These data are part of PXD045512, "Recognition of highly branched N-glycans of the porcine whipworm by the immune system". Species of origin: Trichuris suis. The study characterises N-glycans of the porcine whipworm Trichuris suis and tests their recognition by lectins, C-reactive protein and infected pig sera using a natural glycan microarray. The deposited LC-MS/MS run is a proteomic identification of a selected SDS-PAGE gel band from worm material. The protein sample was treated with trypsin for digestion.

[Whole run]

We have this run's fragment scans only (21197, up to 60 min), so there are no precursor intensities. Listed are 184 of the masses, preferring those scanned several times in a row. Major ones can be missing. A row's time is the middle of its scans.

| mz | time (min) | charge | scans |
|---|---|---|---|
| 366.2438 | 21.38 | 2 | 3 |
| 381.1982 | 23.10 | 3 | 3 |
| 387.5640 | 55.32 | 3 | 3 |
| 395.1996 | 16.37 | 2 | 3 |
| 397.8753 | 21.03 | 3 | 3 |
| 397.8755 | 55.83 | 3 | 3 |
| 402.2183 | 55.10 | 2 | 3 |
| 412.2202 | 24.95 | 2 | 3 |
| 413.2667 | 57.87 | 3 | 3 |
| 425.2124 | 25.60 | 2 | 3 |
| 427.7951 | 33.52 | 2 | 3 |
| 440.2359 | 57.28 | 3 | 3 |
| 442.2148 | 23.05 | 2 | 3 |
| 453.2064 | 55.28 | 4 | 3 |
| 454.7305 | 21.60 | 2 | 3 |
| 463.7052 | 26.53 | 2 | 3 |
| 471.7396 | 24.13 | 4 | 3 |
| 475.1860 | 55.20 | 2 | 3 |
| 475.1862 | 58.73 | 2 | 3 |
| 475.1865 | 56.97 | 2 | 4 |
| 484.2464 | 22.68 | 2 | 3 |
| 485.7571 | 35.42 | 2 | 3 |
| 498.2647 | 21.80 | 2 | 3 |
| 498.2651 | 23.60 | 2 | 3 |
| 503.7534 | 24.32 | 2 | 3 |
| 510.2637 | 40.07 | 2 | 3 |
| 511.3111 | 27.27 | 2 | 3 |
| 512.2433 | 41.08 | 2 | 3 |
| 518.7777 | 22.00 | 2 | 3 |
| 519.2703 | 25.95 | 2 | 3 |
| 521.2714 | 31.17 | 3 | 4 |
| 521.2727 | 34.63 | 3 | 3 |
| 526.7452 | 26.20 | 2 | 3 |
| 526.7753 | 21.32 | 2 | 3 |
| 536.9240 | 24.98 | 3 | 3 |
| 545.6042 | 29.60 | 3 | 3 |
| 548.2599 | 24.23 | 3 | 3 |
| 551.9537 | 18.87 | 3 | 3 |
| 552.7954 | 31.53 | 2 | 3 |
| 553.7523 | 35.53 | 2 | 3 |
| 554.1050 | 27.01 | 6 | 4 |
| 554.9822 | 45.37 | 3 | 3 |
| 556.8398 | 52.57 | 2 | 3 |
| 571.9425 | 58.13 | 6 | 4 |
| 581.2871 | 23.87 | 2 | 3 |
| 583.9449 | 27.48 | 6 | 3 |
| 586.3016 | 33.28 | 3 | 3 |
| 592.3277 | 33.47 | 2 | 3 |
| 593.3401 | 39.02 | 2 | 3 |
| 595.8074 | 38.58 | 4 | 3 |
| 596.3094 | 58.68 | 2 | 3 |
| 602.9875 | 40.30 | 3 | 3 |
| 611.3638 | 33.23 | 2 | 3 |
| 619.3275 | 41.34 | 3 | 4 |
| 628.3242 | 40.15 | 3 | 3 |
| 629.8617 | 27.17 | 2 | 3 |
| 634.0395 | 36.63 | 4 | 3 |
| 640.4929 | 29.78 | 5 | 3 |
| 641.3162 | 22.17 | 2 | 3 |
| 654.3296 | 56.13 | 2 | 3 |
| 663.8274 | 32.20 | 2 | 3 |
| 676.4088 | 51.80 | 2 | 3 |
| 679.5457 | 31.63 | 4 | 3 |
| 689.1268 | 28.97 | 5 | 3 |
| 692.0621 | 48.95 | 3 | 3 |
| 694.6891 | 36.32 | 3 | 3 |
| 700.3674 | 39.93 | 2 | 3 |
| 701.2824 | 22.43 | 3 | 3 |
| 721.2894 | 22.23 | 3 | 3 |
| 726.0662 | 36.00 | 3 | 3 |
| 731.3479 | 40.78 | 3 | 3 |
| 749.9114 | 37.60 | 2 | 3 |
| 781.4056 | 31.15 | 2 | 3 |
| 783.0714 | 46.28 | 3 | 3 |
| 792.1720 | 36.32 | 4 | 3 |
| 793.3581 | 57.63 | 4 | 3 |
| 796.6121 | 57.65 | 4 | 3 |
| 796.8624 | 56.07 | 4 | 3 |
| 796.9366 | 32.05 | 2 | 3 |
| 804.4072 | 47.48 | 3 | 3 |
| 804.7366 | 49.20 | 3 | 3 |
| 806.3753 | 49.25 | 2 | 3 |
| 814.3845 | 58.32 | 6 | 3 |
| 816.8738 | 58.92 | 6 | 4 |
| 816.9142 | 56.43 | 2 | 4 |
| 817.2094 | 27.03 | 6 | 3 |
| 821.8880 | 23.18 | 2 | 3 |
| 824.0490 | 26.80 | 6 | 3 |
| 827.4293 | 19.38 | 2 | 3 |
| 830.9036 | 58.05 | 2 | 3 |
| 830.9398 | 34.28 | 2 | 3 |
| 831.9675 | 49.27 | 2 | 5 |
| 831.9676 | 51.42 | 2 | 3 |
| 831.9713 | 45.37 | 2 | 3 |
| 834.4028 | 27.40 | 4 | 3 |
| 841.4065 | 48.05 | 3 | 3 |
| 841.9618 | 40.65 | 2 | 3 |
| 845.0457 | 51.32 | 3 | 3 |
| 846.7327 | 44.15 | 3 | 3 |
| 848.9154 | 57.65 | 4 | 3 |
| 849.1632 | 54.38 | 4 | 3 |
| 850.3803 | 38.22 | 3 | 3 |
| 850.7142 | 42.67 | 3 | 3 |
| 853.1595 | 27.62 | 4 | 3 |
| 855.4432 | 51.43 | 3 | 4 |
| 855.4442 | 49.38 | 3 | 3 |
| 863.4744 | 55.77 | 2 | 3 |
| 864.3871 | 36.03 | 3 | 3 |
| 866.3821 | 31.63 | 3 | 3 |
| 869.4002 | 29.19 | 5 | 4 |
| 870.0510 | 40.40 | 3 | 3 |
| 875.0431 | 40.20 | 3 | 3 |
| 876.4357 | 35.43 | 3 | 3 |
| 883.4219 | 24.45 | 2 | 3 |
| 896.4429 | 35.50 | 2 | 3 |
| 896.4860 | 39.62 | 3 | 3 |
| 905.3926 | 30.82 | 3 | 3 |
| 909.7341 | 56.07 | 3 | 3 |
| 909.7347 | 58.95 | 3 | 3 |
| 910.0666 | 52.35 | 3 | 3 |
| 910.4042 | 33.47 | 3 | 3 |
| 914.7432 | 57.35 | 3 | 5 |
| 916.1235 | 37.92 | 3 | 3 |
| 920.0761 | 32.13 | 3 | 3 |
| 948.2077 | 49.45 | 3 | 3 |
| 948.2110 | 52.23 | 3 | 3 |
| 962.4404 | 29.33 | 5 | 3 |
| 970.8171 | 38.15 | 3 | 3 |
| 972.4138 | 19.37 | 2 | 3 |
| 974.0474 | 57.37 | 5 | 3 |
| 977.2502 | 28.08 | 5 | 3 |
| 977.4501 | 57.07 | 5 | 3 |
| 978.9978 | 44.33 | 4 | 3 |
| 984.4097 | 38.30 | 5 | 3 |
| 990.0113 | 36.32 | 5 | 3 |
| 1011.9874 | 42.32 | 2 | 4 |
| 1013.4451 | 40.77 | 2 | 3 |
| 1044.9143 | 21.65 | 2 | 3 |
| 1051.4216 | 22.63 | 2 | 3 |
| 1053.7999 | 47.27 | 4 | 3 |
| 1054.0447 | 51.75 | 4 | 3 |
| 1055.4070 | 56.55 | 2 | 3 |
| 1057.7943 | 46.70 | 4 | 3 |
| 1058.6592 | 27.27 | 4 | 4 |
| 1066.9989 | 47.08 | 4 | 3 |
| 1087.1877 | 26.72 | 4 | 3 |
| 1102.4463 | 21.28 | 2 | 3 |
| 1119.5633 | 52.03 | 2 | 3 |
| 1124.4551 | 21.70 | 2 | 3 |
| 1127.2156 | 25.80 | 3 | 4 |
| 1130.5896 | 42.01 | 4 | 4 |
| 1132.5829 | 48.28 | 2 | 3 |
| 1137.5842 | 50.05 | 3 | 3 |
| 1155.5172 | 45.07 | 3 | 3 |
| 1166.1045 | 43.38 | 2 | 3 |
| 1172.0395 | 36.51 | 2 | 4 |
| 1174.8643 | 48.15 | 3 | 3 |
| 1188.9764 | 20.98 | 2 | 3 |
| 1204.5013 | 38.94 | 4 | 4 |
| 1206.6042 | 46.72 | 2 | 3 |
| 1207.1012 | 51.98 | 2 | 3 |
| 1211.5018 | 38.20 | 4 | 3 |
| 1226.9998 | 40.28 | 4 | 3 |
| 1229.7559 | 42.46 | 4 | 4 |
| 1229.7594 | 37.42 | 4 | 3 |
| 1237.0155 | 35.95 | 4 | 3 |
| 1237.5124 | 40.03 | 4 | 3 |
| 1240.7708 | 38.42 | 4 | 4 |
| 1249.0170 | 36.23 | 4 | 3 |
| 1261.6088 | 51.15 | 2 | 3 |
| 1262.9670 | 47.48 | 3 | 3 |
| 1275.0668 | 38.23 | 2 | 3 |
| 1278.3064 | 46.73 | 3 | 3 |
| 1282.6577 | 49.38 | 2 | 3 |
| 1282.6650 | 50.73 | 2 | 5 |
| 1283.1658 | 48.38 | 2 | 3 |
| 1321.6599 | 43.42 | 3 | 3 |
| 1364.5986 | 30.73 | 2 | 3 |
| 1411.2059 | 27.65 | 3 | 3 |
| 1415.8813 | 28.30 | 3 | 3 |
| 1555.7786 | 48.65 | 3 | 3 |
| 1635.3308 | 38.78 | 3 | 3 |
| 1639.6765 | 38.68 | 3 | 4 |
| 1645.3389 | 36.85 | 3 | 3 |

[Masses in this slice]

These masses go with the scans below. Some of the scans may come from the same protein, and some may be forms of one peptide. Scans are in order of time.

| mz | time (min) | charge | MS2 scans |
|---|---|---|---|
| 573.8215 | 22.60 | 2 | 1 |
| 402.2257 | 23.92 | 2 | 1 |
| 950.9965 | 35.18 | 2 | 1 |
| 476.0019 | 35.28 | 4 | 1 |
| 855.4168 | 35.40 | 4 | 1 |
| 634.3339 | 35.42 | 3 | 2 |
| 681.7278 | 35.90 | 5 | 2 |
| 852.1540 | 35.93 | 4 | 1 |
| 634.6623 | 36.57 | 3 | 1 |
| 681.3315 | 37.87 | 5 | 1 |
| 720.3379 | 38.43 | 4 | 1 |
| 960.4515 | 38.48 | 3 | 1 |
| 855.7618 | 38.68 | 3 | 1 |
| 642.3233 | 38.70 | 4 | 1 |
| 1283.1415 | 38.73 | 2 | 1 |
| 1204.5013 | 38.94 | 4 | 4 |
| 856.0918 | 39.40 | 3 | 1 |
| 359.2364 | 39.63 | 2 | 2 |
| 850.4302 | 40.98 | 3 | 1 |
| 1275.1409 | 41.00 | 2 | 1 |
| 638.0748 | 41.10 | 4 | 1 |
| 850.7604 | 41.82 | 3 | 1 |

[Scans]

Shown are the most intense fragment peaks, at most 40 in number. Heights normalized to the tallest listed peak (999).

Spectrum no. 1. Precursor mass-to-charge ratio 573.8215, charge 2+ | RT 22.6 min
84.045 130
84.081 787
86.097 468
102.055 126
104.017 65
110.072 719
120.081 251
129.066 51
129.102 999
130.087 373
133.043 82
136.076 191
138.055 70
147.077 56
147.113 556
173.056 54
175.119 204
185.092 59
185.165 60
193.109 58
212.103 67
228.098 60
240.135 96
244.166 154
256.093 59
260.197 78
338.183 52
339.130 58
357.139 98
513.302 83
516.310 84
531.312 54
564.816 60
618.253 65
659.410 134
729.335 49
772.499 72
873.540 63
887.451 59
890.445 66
Explained peaks: [(84.045, "Imm-E-H2O"), (84.081, "Imm-K-NH3"), (86.097, "Imm-L/I"), (102.055, "Imm-E"), (129.102, "y1-H2O"), (130.087, "y1-NH3"), (147.113, "y1"), (173.056, "b2"), (256.093, "b3-H2O"), (260.197, "y2"), (357.139, "b4-H2O"), (513.302, "y5-H2O"), (516.310, "y10^2+"), (531.312, "y5"), (564.816, "p-H2O^2+"), (659.410, "y6"), (772.499, "y7"), (873.540, "y8"), (887.451, "b9")]
Candidate: DGTTLKEAALK, almost certain, 99%
Protein: fumarate hydratase (M514_11547, A0A085N670)

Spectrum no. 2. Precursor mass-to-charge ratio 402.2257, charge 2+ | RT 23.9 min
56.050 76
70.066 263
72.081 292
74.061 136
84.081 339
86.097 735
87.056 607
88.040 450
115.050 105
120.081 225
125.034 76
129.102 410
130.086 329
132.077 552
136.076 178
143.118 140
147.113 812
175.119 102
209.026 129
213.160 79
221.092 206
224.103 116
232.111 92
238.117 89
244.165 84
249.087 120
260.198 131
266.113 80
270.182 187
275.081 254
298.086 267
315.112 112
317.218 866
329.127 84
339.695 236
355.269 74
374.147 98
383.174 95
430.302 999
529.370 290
Explained peaks: [(72.081, "Imm-V"), (84.081, "Imm-K-NH3"), (86.097, "Imm-L/I"), (87.056, "a1"), (129.102, "y1-H2O"), (130.086, "y1-NH3"), (147.113, "y1"), (213.160, "internal-VI"), (260.198, "y2"), (270.182, "internal-VIG"), (275.081, "b2"), (317.218, "y3"), (374.147, "b3"), (430.302, "y4"), (529.370, "y5")]
Candidate: NC[Carbamidomethyl]VIGIK, almost certain, 99%
Protein: fumarate hydratase (M514_11547, A0A085N670)

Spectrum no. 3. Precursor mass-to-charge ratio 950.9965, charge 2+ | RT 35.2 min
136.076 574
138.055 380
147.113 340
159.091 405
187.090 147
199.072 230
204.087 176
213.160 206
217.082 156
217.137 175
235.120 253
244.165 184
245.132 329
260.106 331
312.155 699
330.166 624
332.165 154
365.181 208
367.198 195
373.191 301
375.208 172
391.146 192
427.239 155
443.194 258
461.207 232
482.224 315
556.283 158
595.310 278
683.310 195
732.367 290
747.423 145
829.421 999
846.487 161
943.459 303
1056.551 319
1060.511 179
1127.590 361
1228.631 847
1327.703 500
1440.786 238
Explained peaks: [(136.076, "Imm-Y"), (147.113, "y1"), (199.072, "b2-H2O"), (213.160, "internal-LV"), (217.082, "b2"), (217.137, "internal-LM-CO"), (235.120, "internal-PH"), (245.132, "internal-LM"), (312.155, "b3-H2O"), (330.166, "b3"), (332.165, "internal-SLM"), (443.194, "b4-H2O"), (461.207, "b4"), (482.224, "y4"), (556.283, "b5-H2O"), (595.310, "y5"), (683.310, "internal-PHIGYD"), (732.367, "y6"), (829.421, "y7"), (943.459, "y8"), (1056.551, "y9"), (1127.590, "y10"), (1228.631, "y11"), (1327.703, "y12"), (1440.786, "y13")]
Candidate: ESLMLVTALNPHIGYDK, almost certain, 99%
Protein: fumarate hydratase (M514_11547, A0A085N670)

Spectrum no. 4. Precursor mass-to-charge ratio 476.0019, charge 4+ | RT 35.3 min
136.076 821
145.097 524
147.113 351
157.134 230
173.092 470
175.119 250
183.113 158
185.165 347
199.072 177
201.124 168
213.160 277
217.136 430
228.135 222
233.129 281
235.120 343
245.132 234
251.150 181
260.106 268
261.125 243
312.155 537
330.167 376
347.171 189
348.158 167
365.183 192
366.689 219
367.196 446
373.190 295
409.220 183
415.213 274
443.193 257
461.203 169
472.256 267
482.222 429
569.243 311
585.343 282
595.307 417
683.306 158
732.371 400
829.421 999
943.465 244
The same neutral mass as scan 3, at another charge and at about the same time. Shared peaks include scan 3's b3, b4, y1, y4, y5, y6, y7 and y8.
Explained peaks: [(136.076, "Imm-Y"), (145.097, "internal-TA-CO"), (147.113, "y1"), (173.092, "internal-TA"), (183.113, "internal-SL-H2O"), (185.165, "internal-LV-CO"), (199.072, "b2-H2O"), (201.124, "internal-SL"), (213.160, "internal-LV"), (217.136, "internal-LM-CO"), (228.135, "internal-LN"), (235.120, "internal-PH"), (245.132, "internal-LM"), (251.150, "internal-HI"), (312.155, "b3-H2O"), (330.167, "b3"), (366.689, "y6^2+"), (415.213, "y7^2+"), (443.193, "b4-H2O"), (461.203, "b4"), (482.222, "y4"), (595.307, "y5"), (732.371, "y6"), (829.421, "y7"), (943.465, "y8")]
Candidate: ESLMLVTALNPHIGYDK, almost certain, 99%
Protein: fumarate hydratase (M514_11547, A0A085N670)

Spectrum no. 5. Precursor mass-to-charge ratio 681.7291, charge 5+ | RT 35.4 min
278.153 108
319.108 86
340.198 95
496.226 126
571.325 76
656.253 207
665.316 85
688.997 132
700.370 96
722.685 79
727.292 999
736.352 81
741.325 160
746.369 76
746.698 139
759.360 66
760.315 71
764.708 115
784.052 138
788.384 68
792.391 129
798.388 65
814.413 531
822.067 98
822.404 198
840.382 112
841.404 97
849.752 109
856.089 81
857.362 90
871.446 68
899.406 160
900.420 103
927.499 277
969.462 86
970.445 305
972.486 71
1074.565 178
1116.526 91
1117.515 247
Explained peaks: [(278.153, "y2"), (319.108, "internal-AC[Carbamidomethyl]S"), (340.198, "internal-PNK"), (496.226, "y4"), (656.253, "y5"), (722.685, "b20^3+"), (727.292, "y6"), (746.369, "b21^3+"), (746.698, "b21^3+ isotope"), (784.052, "b22^3+"), (788.384, "b7"), (822.067, "b23^3+"), (822.404, "b23^3+ isotope"), (840.382, "y7"), (841.404, "b8-H2O")]
Candidate: TAPNKFEALATHDTM[Oxidation]VEVHGALNTIAC[Carbamidomethyl]SMMK, highly likely, 90%
Protein: fumarate hydratase (M514_11547, A0A085N670)

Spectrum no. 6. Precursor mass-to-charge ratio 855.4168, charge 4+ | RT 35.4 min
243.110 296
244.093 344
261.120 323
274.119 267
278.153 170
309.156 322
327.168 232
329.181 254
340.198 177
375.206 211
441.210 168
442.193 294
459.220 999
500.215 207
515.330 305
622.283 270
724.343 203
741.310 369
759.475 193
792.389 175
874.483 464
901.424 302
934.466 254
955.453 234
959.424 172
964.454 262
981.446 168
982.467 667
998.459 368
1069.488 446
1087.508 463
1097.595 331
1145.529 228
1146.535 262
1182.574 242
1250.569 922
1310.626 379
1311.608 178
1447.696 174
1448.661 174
Explained peaks: [(278.153, "y2"), (724.343, "y13^2+"), (741.310, "y6"), (955.453, "y8"), (1069.488, "y9"), (1182.574, "y10"), (1310.626, "y12"), (1447.696, "y13")]
Candidate: TAPNKFEALATHDTM[Oxidation]VEVHGALNTIAC[Propionamide]SMMK, less likely, 35%
Protein: fumarate hydratase (M514_11547, A0A085N670), if the peptide is right

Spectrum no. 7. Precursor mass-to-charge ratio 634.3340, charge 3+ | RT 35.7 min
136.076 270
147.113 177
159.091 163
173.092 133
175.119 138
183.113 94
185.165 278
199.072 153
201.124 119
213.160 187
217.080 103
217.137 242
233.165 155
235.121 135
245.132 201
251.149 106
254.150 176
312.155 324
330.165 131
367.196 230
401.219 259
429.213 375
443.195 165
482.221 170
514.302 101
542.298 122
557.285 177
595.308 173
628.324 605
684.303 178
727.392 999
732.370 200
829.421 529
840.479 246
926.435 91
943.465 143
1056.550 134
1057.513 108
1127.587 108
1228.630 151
Same neutral mass as scan 4, at another charge and at about the same time. Shared peaks include scan 4's b3, y1, y4, y5, y6, y7 and y8.
Explained peaks: [(136.076, "Imm-Y"), (147.113, "y1"), (173.092, "internal-TA"), (183.113, "internal-SL-H2O"), (185.165, "internal-LV-CO"), (199.072, "b2-H2O"), (201.124, "internal-SL"), (213.160, "internal-LV"), (217.080, "b2"), (217.137, "internal-LM-CO"), (235.121, "internal-PH"), (245.132, "internal-LM"), (251.149, "internal-HI"), (312.155, "b3-H2O"), (330.165, "b3"), (443.195, "b4-H2O"), (482.221, "y4"), (595.308, "y5"), (628.324, "p-H2O^3+"), (732.370, "y6"), (829.421, "y7"), (926.435, "y8-NH3"), (943.465, "y8"), (1056.550, "y9"), (1127.587, "y10"), (1228.630, "y11")]
Candidate: ESLMLVTALNPHIGYDK, almost certain, 99%
Protein: fumarate hydratase (M514_11547, A0A085N670)

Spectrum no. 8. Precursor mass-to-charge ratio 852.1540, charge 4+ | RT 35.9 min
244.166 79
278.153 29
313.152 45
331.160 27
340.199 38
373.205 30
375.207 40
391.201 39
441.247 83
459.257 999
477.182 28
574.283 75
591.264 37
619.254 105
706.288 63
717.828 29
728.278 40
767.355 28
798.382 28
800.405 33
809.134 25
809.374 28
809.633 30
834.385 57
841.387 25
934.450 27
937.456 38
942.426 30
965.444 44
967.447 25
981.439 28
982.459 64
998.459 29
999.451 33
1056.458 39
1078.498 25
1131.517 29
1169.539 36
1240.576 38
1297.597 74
Explained peaks: no assignments
Candidate: no peptide assigned

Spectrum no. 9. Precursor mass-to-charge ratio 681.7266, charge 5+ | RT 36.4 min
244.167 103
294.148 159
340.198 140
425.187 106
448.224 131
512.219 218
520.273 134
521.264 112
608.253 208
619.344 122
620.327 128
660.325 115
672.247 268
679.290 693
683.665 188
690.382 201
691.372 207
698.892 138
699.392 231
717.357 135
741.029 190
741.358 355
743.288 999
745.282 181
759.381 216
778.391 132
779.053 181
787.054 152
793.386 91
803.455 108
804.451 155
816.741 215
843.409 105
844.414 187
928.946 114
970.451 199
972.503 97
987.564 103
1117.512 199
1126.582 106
Explained peaks: [(294.148, "y2"), (340.198, "internal-PNK"), (425.187, "y3"), (448.224, "y4-CH4SO"), (512.219, "y4"), (608.253, "y5-CH4SO"), (672.247, "y5"), (679.290, "y6-CH4SO"), (717.357, "b20^3+"), (741.029, "b21^3+"), (741.358, "b21^3+ isotope"), (743.288, "y6"), (816.741, "b23^3+"), (928.946, "b17^2+"), (972.503, "b9"), (1126.582, "b11-H2O")]
Candidate: TAPNKFEALATHDTMVEVHGALNTIAC[Carbamidomethyl]SMM[Oxidation]K, more likely than not, 80%; else TAPNKFEALATHDTMVEVHGALNTIAC[Carbamidomethyl]SM[Oxidation]MK, less likely, 10%
Protein: fumarate hydratase (M514_11547, A0A085N670)

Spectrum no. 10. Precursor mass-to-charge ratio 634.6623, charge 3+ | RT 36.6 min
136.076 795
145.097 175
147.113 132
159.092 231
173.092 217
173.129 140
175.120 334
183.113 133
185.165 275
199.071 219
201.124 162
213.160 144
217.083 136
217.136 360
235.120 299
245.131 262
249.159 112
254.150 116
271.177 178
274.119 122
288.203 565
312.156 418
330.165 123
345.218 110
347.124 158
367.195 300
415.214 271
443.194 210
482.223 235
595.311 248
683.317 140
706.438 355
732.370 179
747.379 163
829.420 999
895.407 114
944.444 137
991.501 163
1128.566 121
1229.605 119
Against scan 7, the neutral mass is about 0.98 Da heavier. The peaks in common include scan 7's b2, b3, y1, y4, y5, y6 and y7. Shifted by that mass: that scan's y8 to 944.444, y10 to 1128.566, y11 to 1229.605.
Explained peaks: [(136.076, "Imm-Y"), (145.097, "internal-TA-CO"), (147.113, "y1"), (173.092, "internal-TA"), (173.129, "internal-SL-CO"), (183.113, "internal-SL-H2O"), (185.165, "internal-LV-CO"), (199.071, "b2-H2O"), (201.124, "internal-SL"), (213.160, "internal-LV"), (217.083, "b2"), (217.136, "internal-LM-CO"), (235.120, "internal-PH"), (245.131, "internal-LM"), (312.156, "b3-H2O"), (330.165, "b3"), (415.214, "y7^2+"), (443.194, "b4-H2O"), (482.223, "y4"), (595.311, "y5"), (683.317, "internal-PHIGYD"), (732.370, "y6"), (829.420, "y7"), (944.444, "y8"), (1128.566, "y10"), (1229.605, "y11")]
Candidate: ESLMLVTALN[Deamidated]PHIGYDK, almost certain, 99%
Protein: fumarate hydratase (M514_11547, A0A085N670)

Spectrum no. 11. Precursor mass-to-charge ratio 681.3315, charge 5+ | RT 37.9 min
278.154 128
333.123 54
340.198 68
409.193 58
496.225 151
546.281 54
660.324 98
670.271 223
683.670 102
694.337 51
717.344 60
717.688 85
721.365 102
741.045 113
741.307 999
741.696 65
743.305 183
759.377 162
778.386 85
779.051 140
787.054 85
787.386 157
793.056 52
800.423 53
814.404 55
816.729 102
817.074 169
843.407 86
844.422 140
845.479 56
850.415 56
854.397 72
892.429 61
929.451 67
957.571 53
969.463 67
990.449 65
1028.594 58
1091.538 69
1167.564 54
Explained peaks: [(278.154, "y2"), (333.123, "internal-AC[Propionamide]S"), (340.198, "internal-PNK"), (409.193, "y3"), (496.225, "y4"), (670.271, "y5"), (717.344, "b20^3+"), (741.307, "y6"), (816.729, "b23^3+"), (850.415, "b24^3+"), (854.397, "y7"), (969.463, "b18-H2O^2+"), (1167.564, "b22^2+")]
Candidate: TAPNKFEALATHDTMVEVHGALNTIAC[Propionamide]SMMK, about even, 40%
Protein: fumarate hydratase (M514_11547, A0A085N670), if the peptide is right

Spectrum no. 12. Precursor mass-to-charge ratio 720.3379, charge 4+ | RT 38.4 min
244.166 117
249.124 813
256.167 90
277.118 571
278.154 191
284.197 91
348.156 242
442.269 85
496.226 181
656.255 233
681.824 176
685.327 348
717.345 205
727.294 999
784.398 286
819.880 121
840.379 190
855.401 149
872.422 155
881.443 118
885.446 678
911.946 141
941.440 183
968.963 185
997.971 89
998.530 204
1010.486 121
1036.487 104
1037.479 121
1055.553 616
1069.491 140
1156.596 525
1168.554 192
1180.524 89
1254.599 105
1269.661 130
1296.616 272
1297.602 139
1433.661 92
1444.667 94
Explained peaks: [(249.124, "a2"), (256.167, "internal-ALA"), (277.118, "b2"), (278.154, "y2"), (348.156, "b3"), (442.269, "internal-LNTI"), (496.226, "y4"), (656.255, "y5"), (717.345, "y13^2+"), (727.294, "y6"), (819.880, "b15^2+"), (840.379, "y7"), (855.401, "b16^2+"), (872.422, "y16-NH3^2+"), (911.946, "b17^2+"), (941.440, "y8"), (968.963, "b18^2+"), (1010.486, "b19-H2O^2+"), (1168.554, "y10"), (1296.616, "y12"), (1433.661, "y13"), (1444.667, "b13")]
Candidate: FEALATHDTMVEVHGALNTIAC[Carbamidomethyl]SMMK with an M+1 precursor, almost certain, 99%
Protein: fumarate hydratase (M514_11547, A0A085N670)

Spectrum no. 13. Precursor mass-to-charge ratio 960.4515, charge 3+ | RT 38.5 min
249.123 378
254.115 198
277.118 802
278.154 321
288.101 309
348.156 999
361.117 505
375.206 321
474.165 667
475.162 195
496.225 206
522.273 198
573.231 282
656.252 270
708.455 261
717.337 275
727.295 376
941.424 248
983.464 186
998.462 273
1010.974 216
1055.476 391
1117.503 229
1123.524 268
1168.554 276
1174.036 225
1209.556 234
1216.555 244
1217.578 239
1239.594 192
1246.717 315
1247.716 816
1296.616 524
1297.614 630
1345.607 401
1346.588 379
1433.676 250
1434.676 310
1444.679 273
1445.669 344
Explained peaks: [(249.123, "a2"), (277.118, "b2"), (278.154, "y2"), (348.156, "b3"), (496.225, "y4"), (656.252, "y5"), (717.337, "y13^2+"), (727.295, "y6"), (941.424, "y8"), (1010.974, "b19-NH3^2+"), (1055.476, "y9"), (1117.503, "b10"), (1168.554, "y10"), (1216.555, "b11"), (1239.594, "y11"), (1296.616, "y12"), (1297.614, "y12 isotope"), (1345.607, "b12"), (1433.676, "y13"), (1434.676, "y13 isotope"), (1444.679, "b13")]
Candidate: FEALATHDTMVEVHGALNTIAC[Carbamidomethyl]SMMK with an M+2 precursor, almost certain, 99%
Protein: fumarate hydratase (M514_11547, A0A085N670)

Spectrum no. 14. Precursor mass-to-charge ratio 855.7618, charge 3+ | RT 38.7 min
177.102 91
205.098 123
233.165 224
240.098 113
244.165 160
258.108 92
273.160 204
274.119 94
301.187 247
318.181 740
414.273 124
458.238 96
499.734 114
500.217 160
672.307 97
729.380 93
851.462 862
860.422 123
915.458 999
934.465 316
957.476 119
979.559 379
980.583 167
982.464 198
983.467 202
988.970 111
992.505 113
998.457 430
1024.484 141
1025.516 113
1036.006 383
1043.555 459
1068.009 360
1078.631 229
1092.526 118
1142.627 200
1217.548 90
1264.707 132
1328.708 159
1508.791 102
Explained peaks: [(177.102, "internal-GF-CO"), (205.098, "internal-GF"), (240.098, "internal-EQ-H2O"), (244.165, "y2"), (258.108, "internal-EQ"), (301.187, "y3"), (318.181, "b3"), (414.273, "y4"), (458.238, "y8^2+"), (729.380, "y12^2+"), (851.462, "y8-CH4SO"), (860.422, "y14^2+"), (915.458, "y8"), (979.559, "y9-CH4SO"), (988.970, "y16^2+"), (1024.484, "y17^2+"), (1036.006, "y18-CH4SO^2+"), (1043.555, "y9"), (1068.009, "y18^2+"), (1078.631, "y10-CH4SO"), (1142.627, "y10"), (1264.707, "y11-CH4SO"), (1328.708, "y11")]
Candidate: LGFLSAEQFDEWVKPEQM[Oxidation]LGPK, almost certain, 99%
Protein: fumarate hydratase (M514_11547, A0A085N670)

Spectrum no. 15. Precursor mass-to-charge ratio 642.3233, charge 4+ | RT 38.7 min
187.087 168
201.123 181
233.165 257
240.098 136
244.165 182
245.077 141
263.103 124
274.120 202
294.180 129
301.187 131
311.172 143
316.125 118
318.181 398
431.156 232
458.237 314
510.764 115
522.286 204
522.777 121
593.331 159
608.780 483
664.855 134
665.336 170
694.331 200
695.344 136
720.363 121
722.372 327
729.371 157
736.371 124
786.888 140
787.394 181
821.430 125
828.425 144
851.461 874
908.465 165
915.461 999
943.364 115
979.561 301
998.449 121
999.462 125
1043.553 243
Explained peaks: [(244.165, "y2"), (301.187, "y3"), (318.181, "b3"), (431.156, "internal-DEW"), (458.237, "y8^2+"), (522.286, "y9^2+"), (664.855, "y11^2+"), (720.363, "y12-H2O^2+"), (729.371, "y12^2+"), (786.888, "y13^2+"), (787.394, "y13^2+ isotope"), (828.425, "b8-H2O"), (851.461, "y8-CH4SO"), (915.461, "y8"), (979.561, "y9-CH4SO"), (1043.553, "y9")]
Candidate: LGFLSAEQFDEWVKPEQM[Oxidation]LGPK with an M+1 precursor, highly likely, 85%
Protein: fumarate hydratase (M514_11547, A0A085N670)

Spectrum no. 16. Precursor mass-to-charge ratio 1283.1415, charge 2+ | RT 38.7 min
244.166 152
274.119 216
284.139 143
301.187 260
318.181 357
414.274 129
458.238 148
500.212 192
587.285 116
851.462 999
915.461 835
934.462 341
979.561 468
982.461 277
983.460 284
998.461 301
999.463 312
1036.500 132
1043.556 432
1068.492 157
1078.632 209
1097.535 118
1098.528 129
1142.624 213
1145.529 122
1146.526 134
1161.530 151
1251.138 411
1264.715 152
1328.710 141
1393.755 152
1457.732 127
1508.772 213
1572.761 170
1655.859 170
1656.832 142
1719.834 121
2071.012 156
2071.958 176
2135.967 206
The same neutral mass as scan 14, in a different charge state and at about the same time. The peaks in common include scan 14's b3, y2, y3, y4, y8, y9, y10 and y11.
Explained peaks: [(244.166, "y2"), (301.187, "y3"), (318.181, "b3"), (414.274, "y4"), (851.462, "y8-CH4SO"), (915.461, "y8"), (979.561, "y9-CH4SO"), (1043.556, "y9"), (1078.632, "y10-CH4SO"), (1142.624, "y10"), (1251.138, "p-CH4SO^2+"), (1328.710, "y11"), (1393.755, "y12-CH4SO"), (1508.772, "y13-CH4SO"), (1572.761, "y13"), (1719.834, "y14"), (2071.012, "y18-CH4SO")]
Candidate: LGFLSAEQFDEWVKPEQM[Oxidation]LGPK, almost certain, 99%
Protein: fumarate hydratase (M514_11547, A0A085N670)

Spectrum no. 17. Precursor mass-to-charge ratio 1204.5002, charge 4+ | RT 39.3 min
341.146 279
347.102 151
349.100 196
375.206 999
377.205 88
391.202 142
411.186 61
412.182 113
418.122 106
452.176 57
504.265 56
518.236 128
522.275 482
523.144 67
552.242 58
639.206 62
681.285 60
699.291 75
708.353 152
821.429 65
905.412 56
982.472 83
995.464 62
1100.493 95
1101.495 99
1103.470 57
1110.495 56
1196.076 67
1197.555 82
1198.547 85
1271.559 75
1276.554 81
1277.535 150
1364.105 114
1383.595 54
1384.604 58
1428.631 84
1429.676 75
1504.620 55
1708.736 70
Explained peaks: no assignments
Candidate: unassigned

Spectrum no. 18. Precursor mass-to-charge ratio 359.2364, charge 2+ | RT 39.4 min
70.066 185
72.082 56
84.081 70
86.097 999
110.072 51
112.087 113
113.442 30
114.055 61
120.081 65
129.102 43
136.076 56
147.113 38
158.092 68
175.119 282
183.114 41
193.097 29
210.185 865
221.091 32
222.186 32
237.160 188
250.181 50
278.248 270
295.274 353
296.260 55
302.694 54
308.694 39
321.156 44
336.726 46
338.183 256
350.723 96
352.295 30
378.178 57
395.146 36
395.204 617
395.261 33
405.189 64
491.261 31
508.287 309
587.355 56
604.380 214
Explained peaks: no assignments
Candidate: unknown

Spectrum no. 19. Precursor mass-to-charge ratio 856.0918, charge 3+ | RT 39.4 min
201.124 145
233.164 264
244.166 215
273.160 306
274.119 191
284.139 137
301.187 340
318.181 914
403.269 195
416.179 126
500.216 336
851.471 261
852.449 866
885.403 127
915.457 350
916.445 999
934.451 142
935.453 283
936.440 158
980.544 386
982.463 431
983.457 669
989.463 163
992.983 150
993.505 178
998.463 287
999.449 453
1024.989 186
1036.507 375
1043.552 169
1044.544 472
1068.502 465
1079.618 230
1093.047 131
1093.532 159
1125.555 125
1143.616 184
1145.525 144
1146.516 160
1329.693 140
Compared with scan 16, this peptide measures about 0.99 Da heavier. Shared peaks include scan 16's b3, y2 and y3. Moved by the same mass: that scan's y8 to 916.445, y9 to 1044.544, y10 to 1143.616, y11 to 1329.693.
Explained peaks: [(244.166, "y2"), (301.187, "y3"), (318.181, "b3"), (416.179, "internal-SAEQ"), (852.449, "y8-CH4SO"), (916.445, "y8"), (980.544, "y9-CH4SO"), (989.463, "y16^2+"), (992.983, "y17-CH4SO^2+"), (993.505, "b9"), (1024.989, "y17^2+"), (1036.507, "y18-CH4SO^2+"), (1044.544, "y9"), (1068.502, "y18^2+"), (1079.618, "y10-CH4SO"), (1143.616, "y10"), (1329.693, "y11")]
Candidate: LGFLSAEQFDEWVKPEQ[Deamidated]M[Oxidation]LGPK, highly likely, 90%
Protein: fumarate hydratase (M514_11547, A0A085N670)

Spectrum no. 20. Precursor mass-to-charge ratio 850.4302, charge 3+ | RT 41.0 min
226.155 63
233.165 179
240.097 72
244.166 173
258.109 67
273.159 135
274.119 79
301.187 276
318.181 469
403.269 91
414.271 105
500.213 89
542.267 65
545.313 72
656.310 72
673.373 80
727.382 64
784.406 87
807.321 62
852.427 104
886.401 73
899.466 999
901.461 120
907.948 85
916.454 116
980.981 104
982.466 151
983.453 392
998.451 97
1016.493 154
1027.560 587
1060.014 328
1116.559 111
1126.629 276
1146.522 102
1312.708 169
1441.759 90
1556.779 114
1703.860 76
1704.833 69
Against scan 14, this peptide measures about 15.99 Da lighter. The peaks in common include scan 14's b3, y2, y3 and y4. Moved by the same mass, divided by the ion's charge: scan 14's y8 to 899.466, y9 to 1027.560, y10 to 1126.629, y11 to 1312.708, y14^2+ to 852.427.
Explained peaks: [(226.155, "y2-H2O"), (240.097, "internal-EQ-H2O"), (244.166, "y2"), (258.109, "internal-EQ"), (273.159, "y5^2+"), (301.187, "y3"), (318.181, "b3"), (414.271, "y4"), (545.313, "y5"), (656.310, "internal-PEQMLG"), (673.373, "y6"), (784.406, "y7-H2O"), (852.427, "y14^2+"), (899.466, "y8"), (907.948, "y15-NH3^2+"), (916.454, "y15^2+"), (980.981, "y16^2+"), (1016.493, "y17^2+"), (1027.560, "y9"), (1060.014, "y18^2+"), (1116.559, "y19^2+"), (1126.629, "y10"), (1312.708, "y11"), (1441.759, "y12"), (1556.779, "y13"), (1703.860, "y14")]
Candidate: LGFLSAEQFDEWVKPEQMLGPK, almost certain, 99%
Protein: fumarate hydratase (M514_11547, A0A085N670)

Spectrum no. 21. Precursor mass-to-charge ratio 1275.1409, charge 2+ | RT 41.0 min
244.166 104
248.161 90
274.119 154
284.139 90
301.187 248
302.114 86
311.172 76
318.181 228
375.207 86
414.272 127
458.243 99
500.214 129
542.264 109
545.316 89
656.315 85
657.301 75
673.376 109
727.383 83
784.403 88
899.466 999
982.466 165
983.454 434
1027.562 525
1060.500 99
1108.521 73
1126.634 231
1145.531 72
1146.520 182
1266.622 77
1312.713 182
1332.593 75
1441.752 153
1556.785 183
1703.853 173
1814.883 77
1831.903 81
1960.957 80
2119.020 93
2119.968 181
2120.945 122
Same neutral mass as scan 20, at another charge and at about the same time. The peaks in common include scan 20's y6, y8, y9, y10, y11, y12, y13 and y14.
Explained peaks: [(244.166, "y2"), (301.187, "y3"), (318.181, "b3"), (414.272, "y4"), (545.316, "y5"), (673.376, "y6"), (784.403, "y7-H2O"), (899.466, "y8"), (1027.562, "y9"), (1108.521, "b10"), (1126.634, "y10"), (1266.622, "p-NH3^2+"), (1312.713, "y11"), (1441.752, "y12"), (1556.785, "y13"), (1703.853, "y14"), (1814.883, "y15-NH3"), (1831.903, "y15"), (1960.957, "y16"), (2119.020, "y18")]
Candidate: LGFLSAEQFDEWVKPEQMLGPK, almost certain, 99%
Protein: fumarate hydratase (M514_11547, A0A085N670)

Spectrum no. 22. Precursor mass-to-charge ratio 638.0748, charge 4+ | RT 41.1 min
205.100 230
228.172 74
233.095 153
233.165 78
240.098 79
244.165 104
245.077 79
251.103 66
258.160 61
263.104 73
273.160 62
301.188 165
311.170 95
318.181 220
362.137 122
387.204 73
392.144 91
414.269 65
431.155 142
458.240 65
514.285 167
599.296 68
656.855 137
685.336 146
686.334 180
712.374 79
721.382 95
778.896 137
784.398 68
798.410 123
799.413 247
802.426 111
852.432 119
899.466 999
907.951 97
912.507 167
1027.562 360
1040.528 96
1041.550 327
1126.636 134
Same neutral mass as scan 20, at another charge and at about the same time. The peaks in common include that scan's y2, y3, y4, y5^2+, y8, y9, y10 and y14^2+.
Explained peaks: [(228.172, "internal-VK"), (244.165, "y2"), (245.077, "internal-DE"), (263.104, "internal-FD"), (273.160, "y5^2+"), (301.188, "y3"), (318.181, "b3"), (392.144, "internal-FDE"), (414.269, "y4"), (431.155, "internal-DEW"), (514.285, "y9^2+"), (656.855, "y11^2+"), (712.374, "y12-H2O^2+"), (721.382, "y12^2+"), (778.896, "y13^2+"), (784.398, "y7-H2O"), (802.426, "y7"), (852.432, "y14^2+"), (899.466, "y8"), (907.951, "y15-NH3^2+"), (1027.562, "y9"), (1126.636, "y10")]
Candidate: LGFLSAEQFDEWVKPEQMLGPK, almost certain, 99%
Protein: fumarate hydratase (M514_11547, A0A085N670)

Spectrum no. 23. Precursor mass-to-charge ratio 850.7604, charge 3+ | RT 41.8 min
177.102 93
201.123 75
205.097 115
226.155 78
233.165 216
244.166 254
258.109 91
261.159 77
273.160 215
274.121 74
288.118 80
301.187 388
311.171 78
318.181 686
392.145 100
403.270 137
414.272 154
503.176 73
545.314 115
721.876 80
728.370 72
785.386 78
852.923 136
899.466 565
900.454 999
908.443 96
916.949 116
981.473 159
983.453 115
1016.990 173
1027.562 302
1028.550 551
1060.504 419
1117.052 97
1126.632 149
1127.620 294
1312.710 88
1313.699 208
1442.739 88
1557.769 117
Against scan 22, the neutral mass is about 0.99 Da heavier. Shared peaks include scan 22's b3, y2, y3, y4 and y5^2+. Shifted by that mass, divided by the ion's charge: that scan's y8 to 900.454, y9 to 1028.550, y10 to 1127.620, y12^2+ to 721.876, y14^2+ to 852.923.
Explained peaks: [(177.102, "internal-GF-CO"), (201.123, "internal-LS"), (205.097, "internal-GF"), (226.155, "y2-H2O"), (233.165, "internal-FL-CO"), (244.166, "y2"), (258.109, "internal-EQ"), (261.159, "internal-FL"), (273.160, "y5^2+"), (288.118, "internal-SAE"), (301.187, "y3"), (318.181, "b3"), (392.145, "internal-FDE"), (414.272, "y4"), (545.314, "y5"), (721.876, "y12^2+"), (785.386, "y7-H2O"), (852.923, "y14^2+"), (900.454, "y8"), (908.443, "y15-NH3^2+"), (916.949, "y15^2+"), (981.473, "y16^2+"), (1016.990, "y17^2+"), (1028.550, "y9"), (1060.504, "y18^2+"), (1117.052, "y19^2+"), (1127.620, "y10"), (1313.699, "y11"), (1442.739, "y12"), (1557.769, "y13")]
Candidate: LGFLSAEQFDEWVKPEQ[Deamidated]MLGPK, highly likely, 95%
Protein: fumarate hydratase (M514_11547, A0A085N670)

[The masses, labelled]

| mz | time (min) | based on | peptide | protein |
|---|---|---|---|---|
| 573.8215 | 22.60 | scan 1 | DGTTLKEAALK | fumarate hydratase (A0A085N670) |
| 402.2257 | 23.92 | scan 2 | NC[Carbamidomethyl]VIGIK | fumarate hydratase (A0A085N670) |
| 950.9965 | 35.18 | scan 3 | ESLMLVTALNPHIGYDK | fumarate hydratase (A0A085N670) |
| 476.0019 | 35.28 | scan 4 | ESLMLVTALNPHIGYDK | fumarate hydratase (A0A085N670) |
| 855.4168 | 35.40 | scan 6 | TAPNKFEALATHDTM[Oxidation]VEVHGALNTIAC[Propionamide]SMMK (only a guess) | fumarate hydratase (A0A085N670), if the peptide is right |
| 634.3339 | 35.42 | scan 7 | ESLMLVTALNPHIGYDK | fumarate hydratase (A0A085N670) |
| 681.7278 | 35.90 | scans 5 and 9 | TAPNKFEALATHDTM[Oxidation]VEVHGALNTIAC[Carbamidomethyl]SMMK | fumarate hydratase (A0A085N670) |
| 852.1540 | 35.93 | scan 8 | unknown | - |
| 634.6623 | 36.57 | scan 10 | ESLMLVTALN[Deamidated]PHIGYDK | fumarate hydratase (A0A085N670) |
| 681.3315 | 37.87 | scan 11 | TAPNKFEALATHDTMVEVHGALNTIAC[Propionamide]SMMK (only a guess) | fumarate hydratase (A0A085N670), if the peptide is right |
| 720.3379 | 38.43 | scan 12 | FEALATHDTMVEVHGALNTIAC[Carbamidomethyl]SMMK with an M+1 precursor | fumarate hydratase (A0A085N670) |
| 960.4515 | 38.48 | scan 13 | FEALATHDTMVEVHGALNTIAC[Carbamidomethyl]SMMK with an M+2 precursor | fumarate hydratase (A0A085N670) |
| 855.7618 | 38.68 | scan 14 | LGFLSAEQFDEWVKPEQM[Oxidation]LGPK | fumarate hydratase (A0A085N670) |
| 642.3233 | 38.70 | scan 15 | LGFLSAEQFDEWVKPEQM[Oxidation]LGPK with an M+1 precursor | fumarate hydratase (A0A085N670) |
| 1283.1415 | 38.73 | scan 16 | LGFLSAEQFDEWVKPEQM[Oxidation]LGPK | fumarate hydratase (A0A085N670) |
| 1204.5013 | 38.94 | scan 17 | unknown | - |
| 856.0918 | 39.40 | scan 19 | LGFLSAEQFDEWVKPEQ[Deamidated]M[Oxidation]LGPK | fumarate hydratase (A0A085N670) |
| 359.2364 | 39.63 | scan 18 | unknown | - |
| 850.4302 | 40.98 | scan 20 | LGFLSAEQFDEWVKPEQMLGPK | fumarate hydratase (A0A085N670) |
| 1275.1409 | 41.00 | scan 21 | LGFLSAEQFDEWVKPEQMLGPK | fumarate hydratase (A0A085N670) |
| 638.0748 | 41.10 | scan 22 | LGFLSAEQFDEWVKPEQMLGPK | fumarate hydratase (A0A085N670) |
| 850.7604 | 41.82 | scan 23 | LGFLSAEQFDEWVKPEQ[Deamidated]MLGPK | fumarate hydratase (A0A085N670) |

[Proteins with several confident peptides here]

- Scans 1, 2, 3, 4, 5, 7, 9, 10, 12, 13, 14, 15, 16, 19, 20, 21, 22 and 23: 6 peptides of fumarate hydratase (M514_11547, A0A085N670). These scans cover residues 1248-1278, 1374-1380, 1392-1408 and 1419-1451 of its 1459 residues. Scans 6 and 11 may belong here too.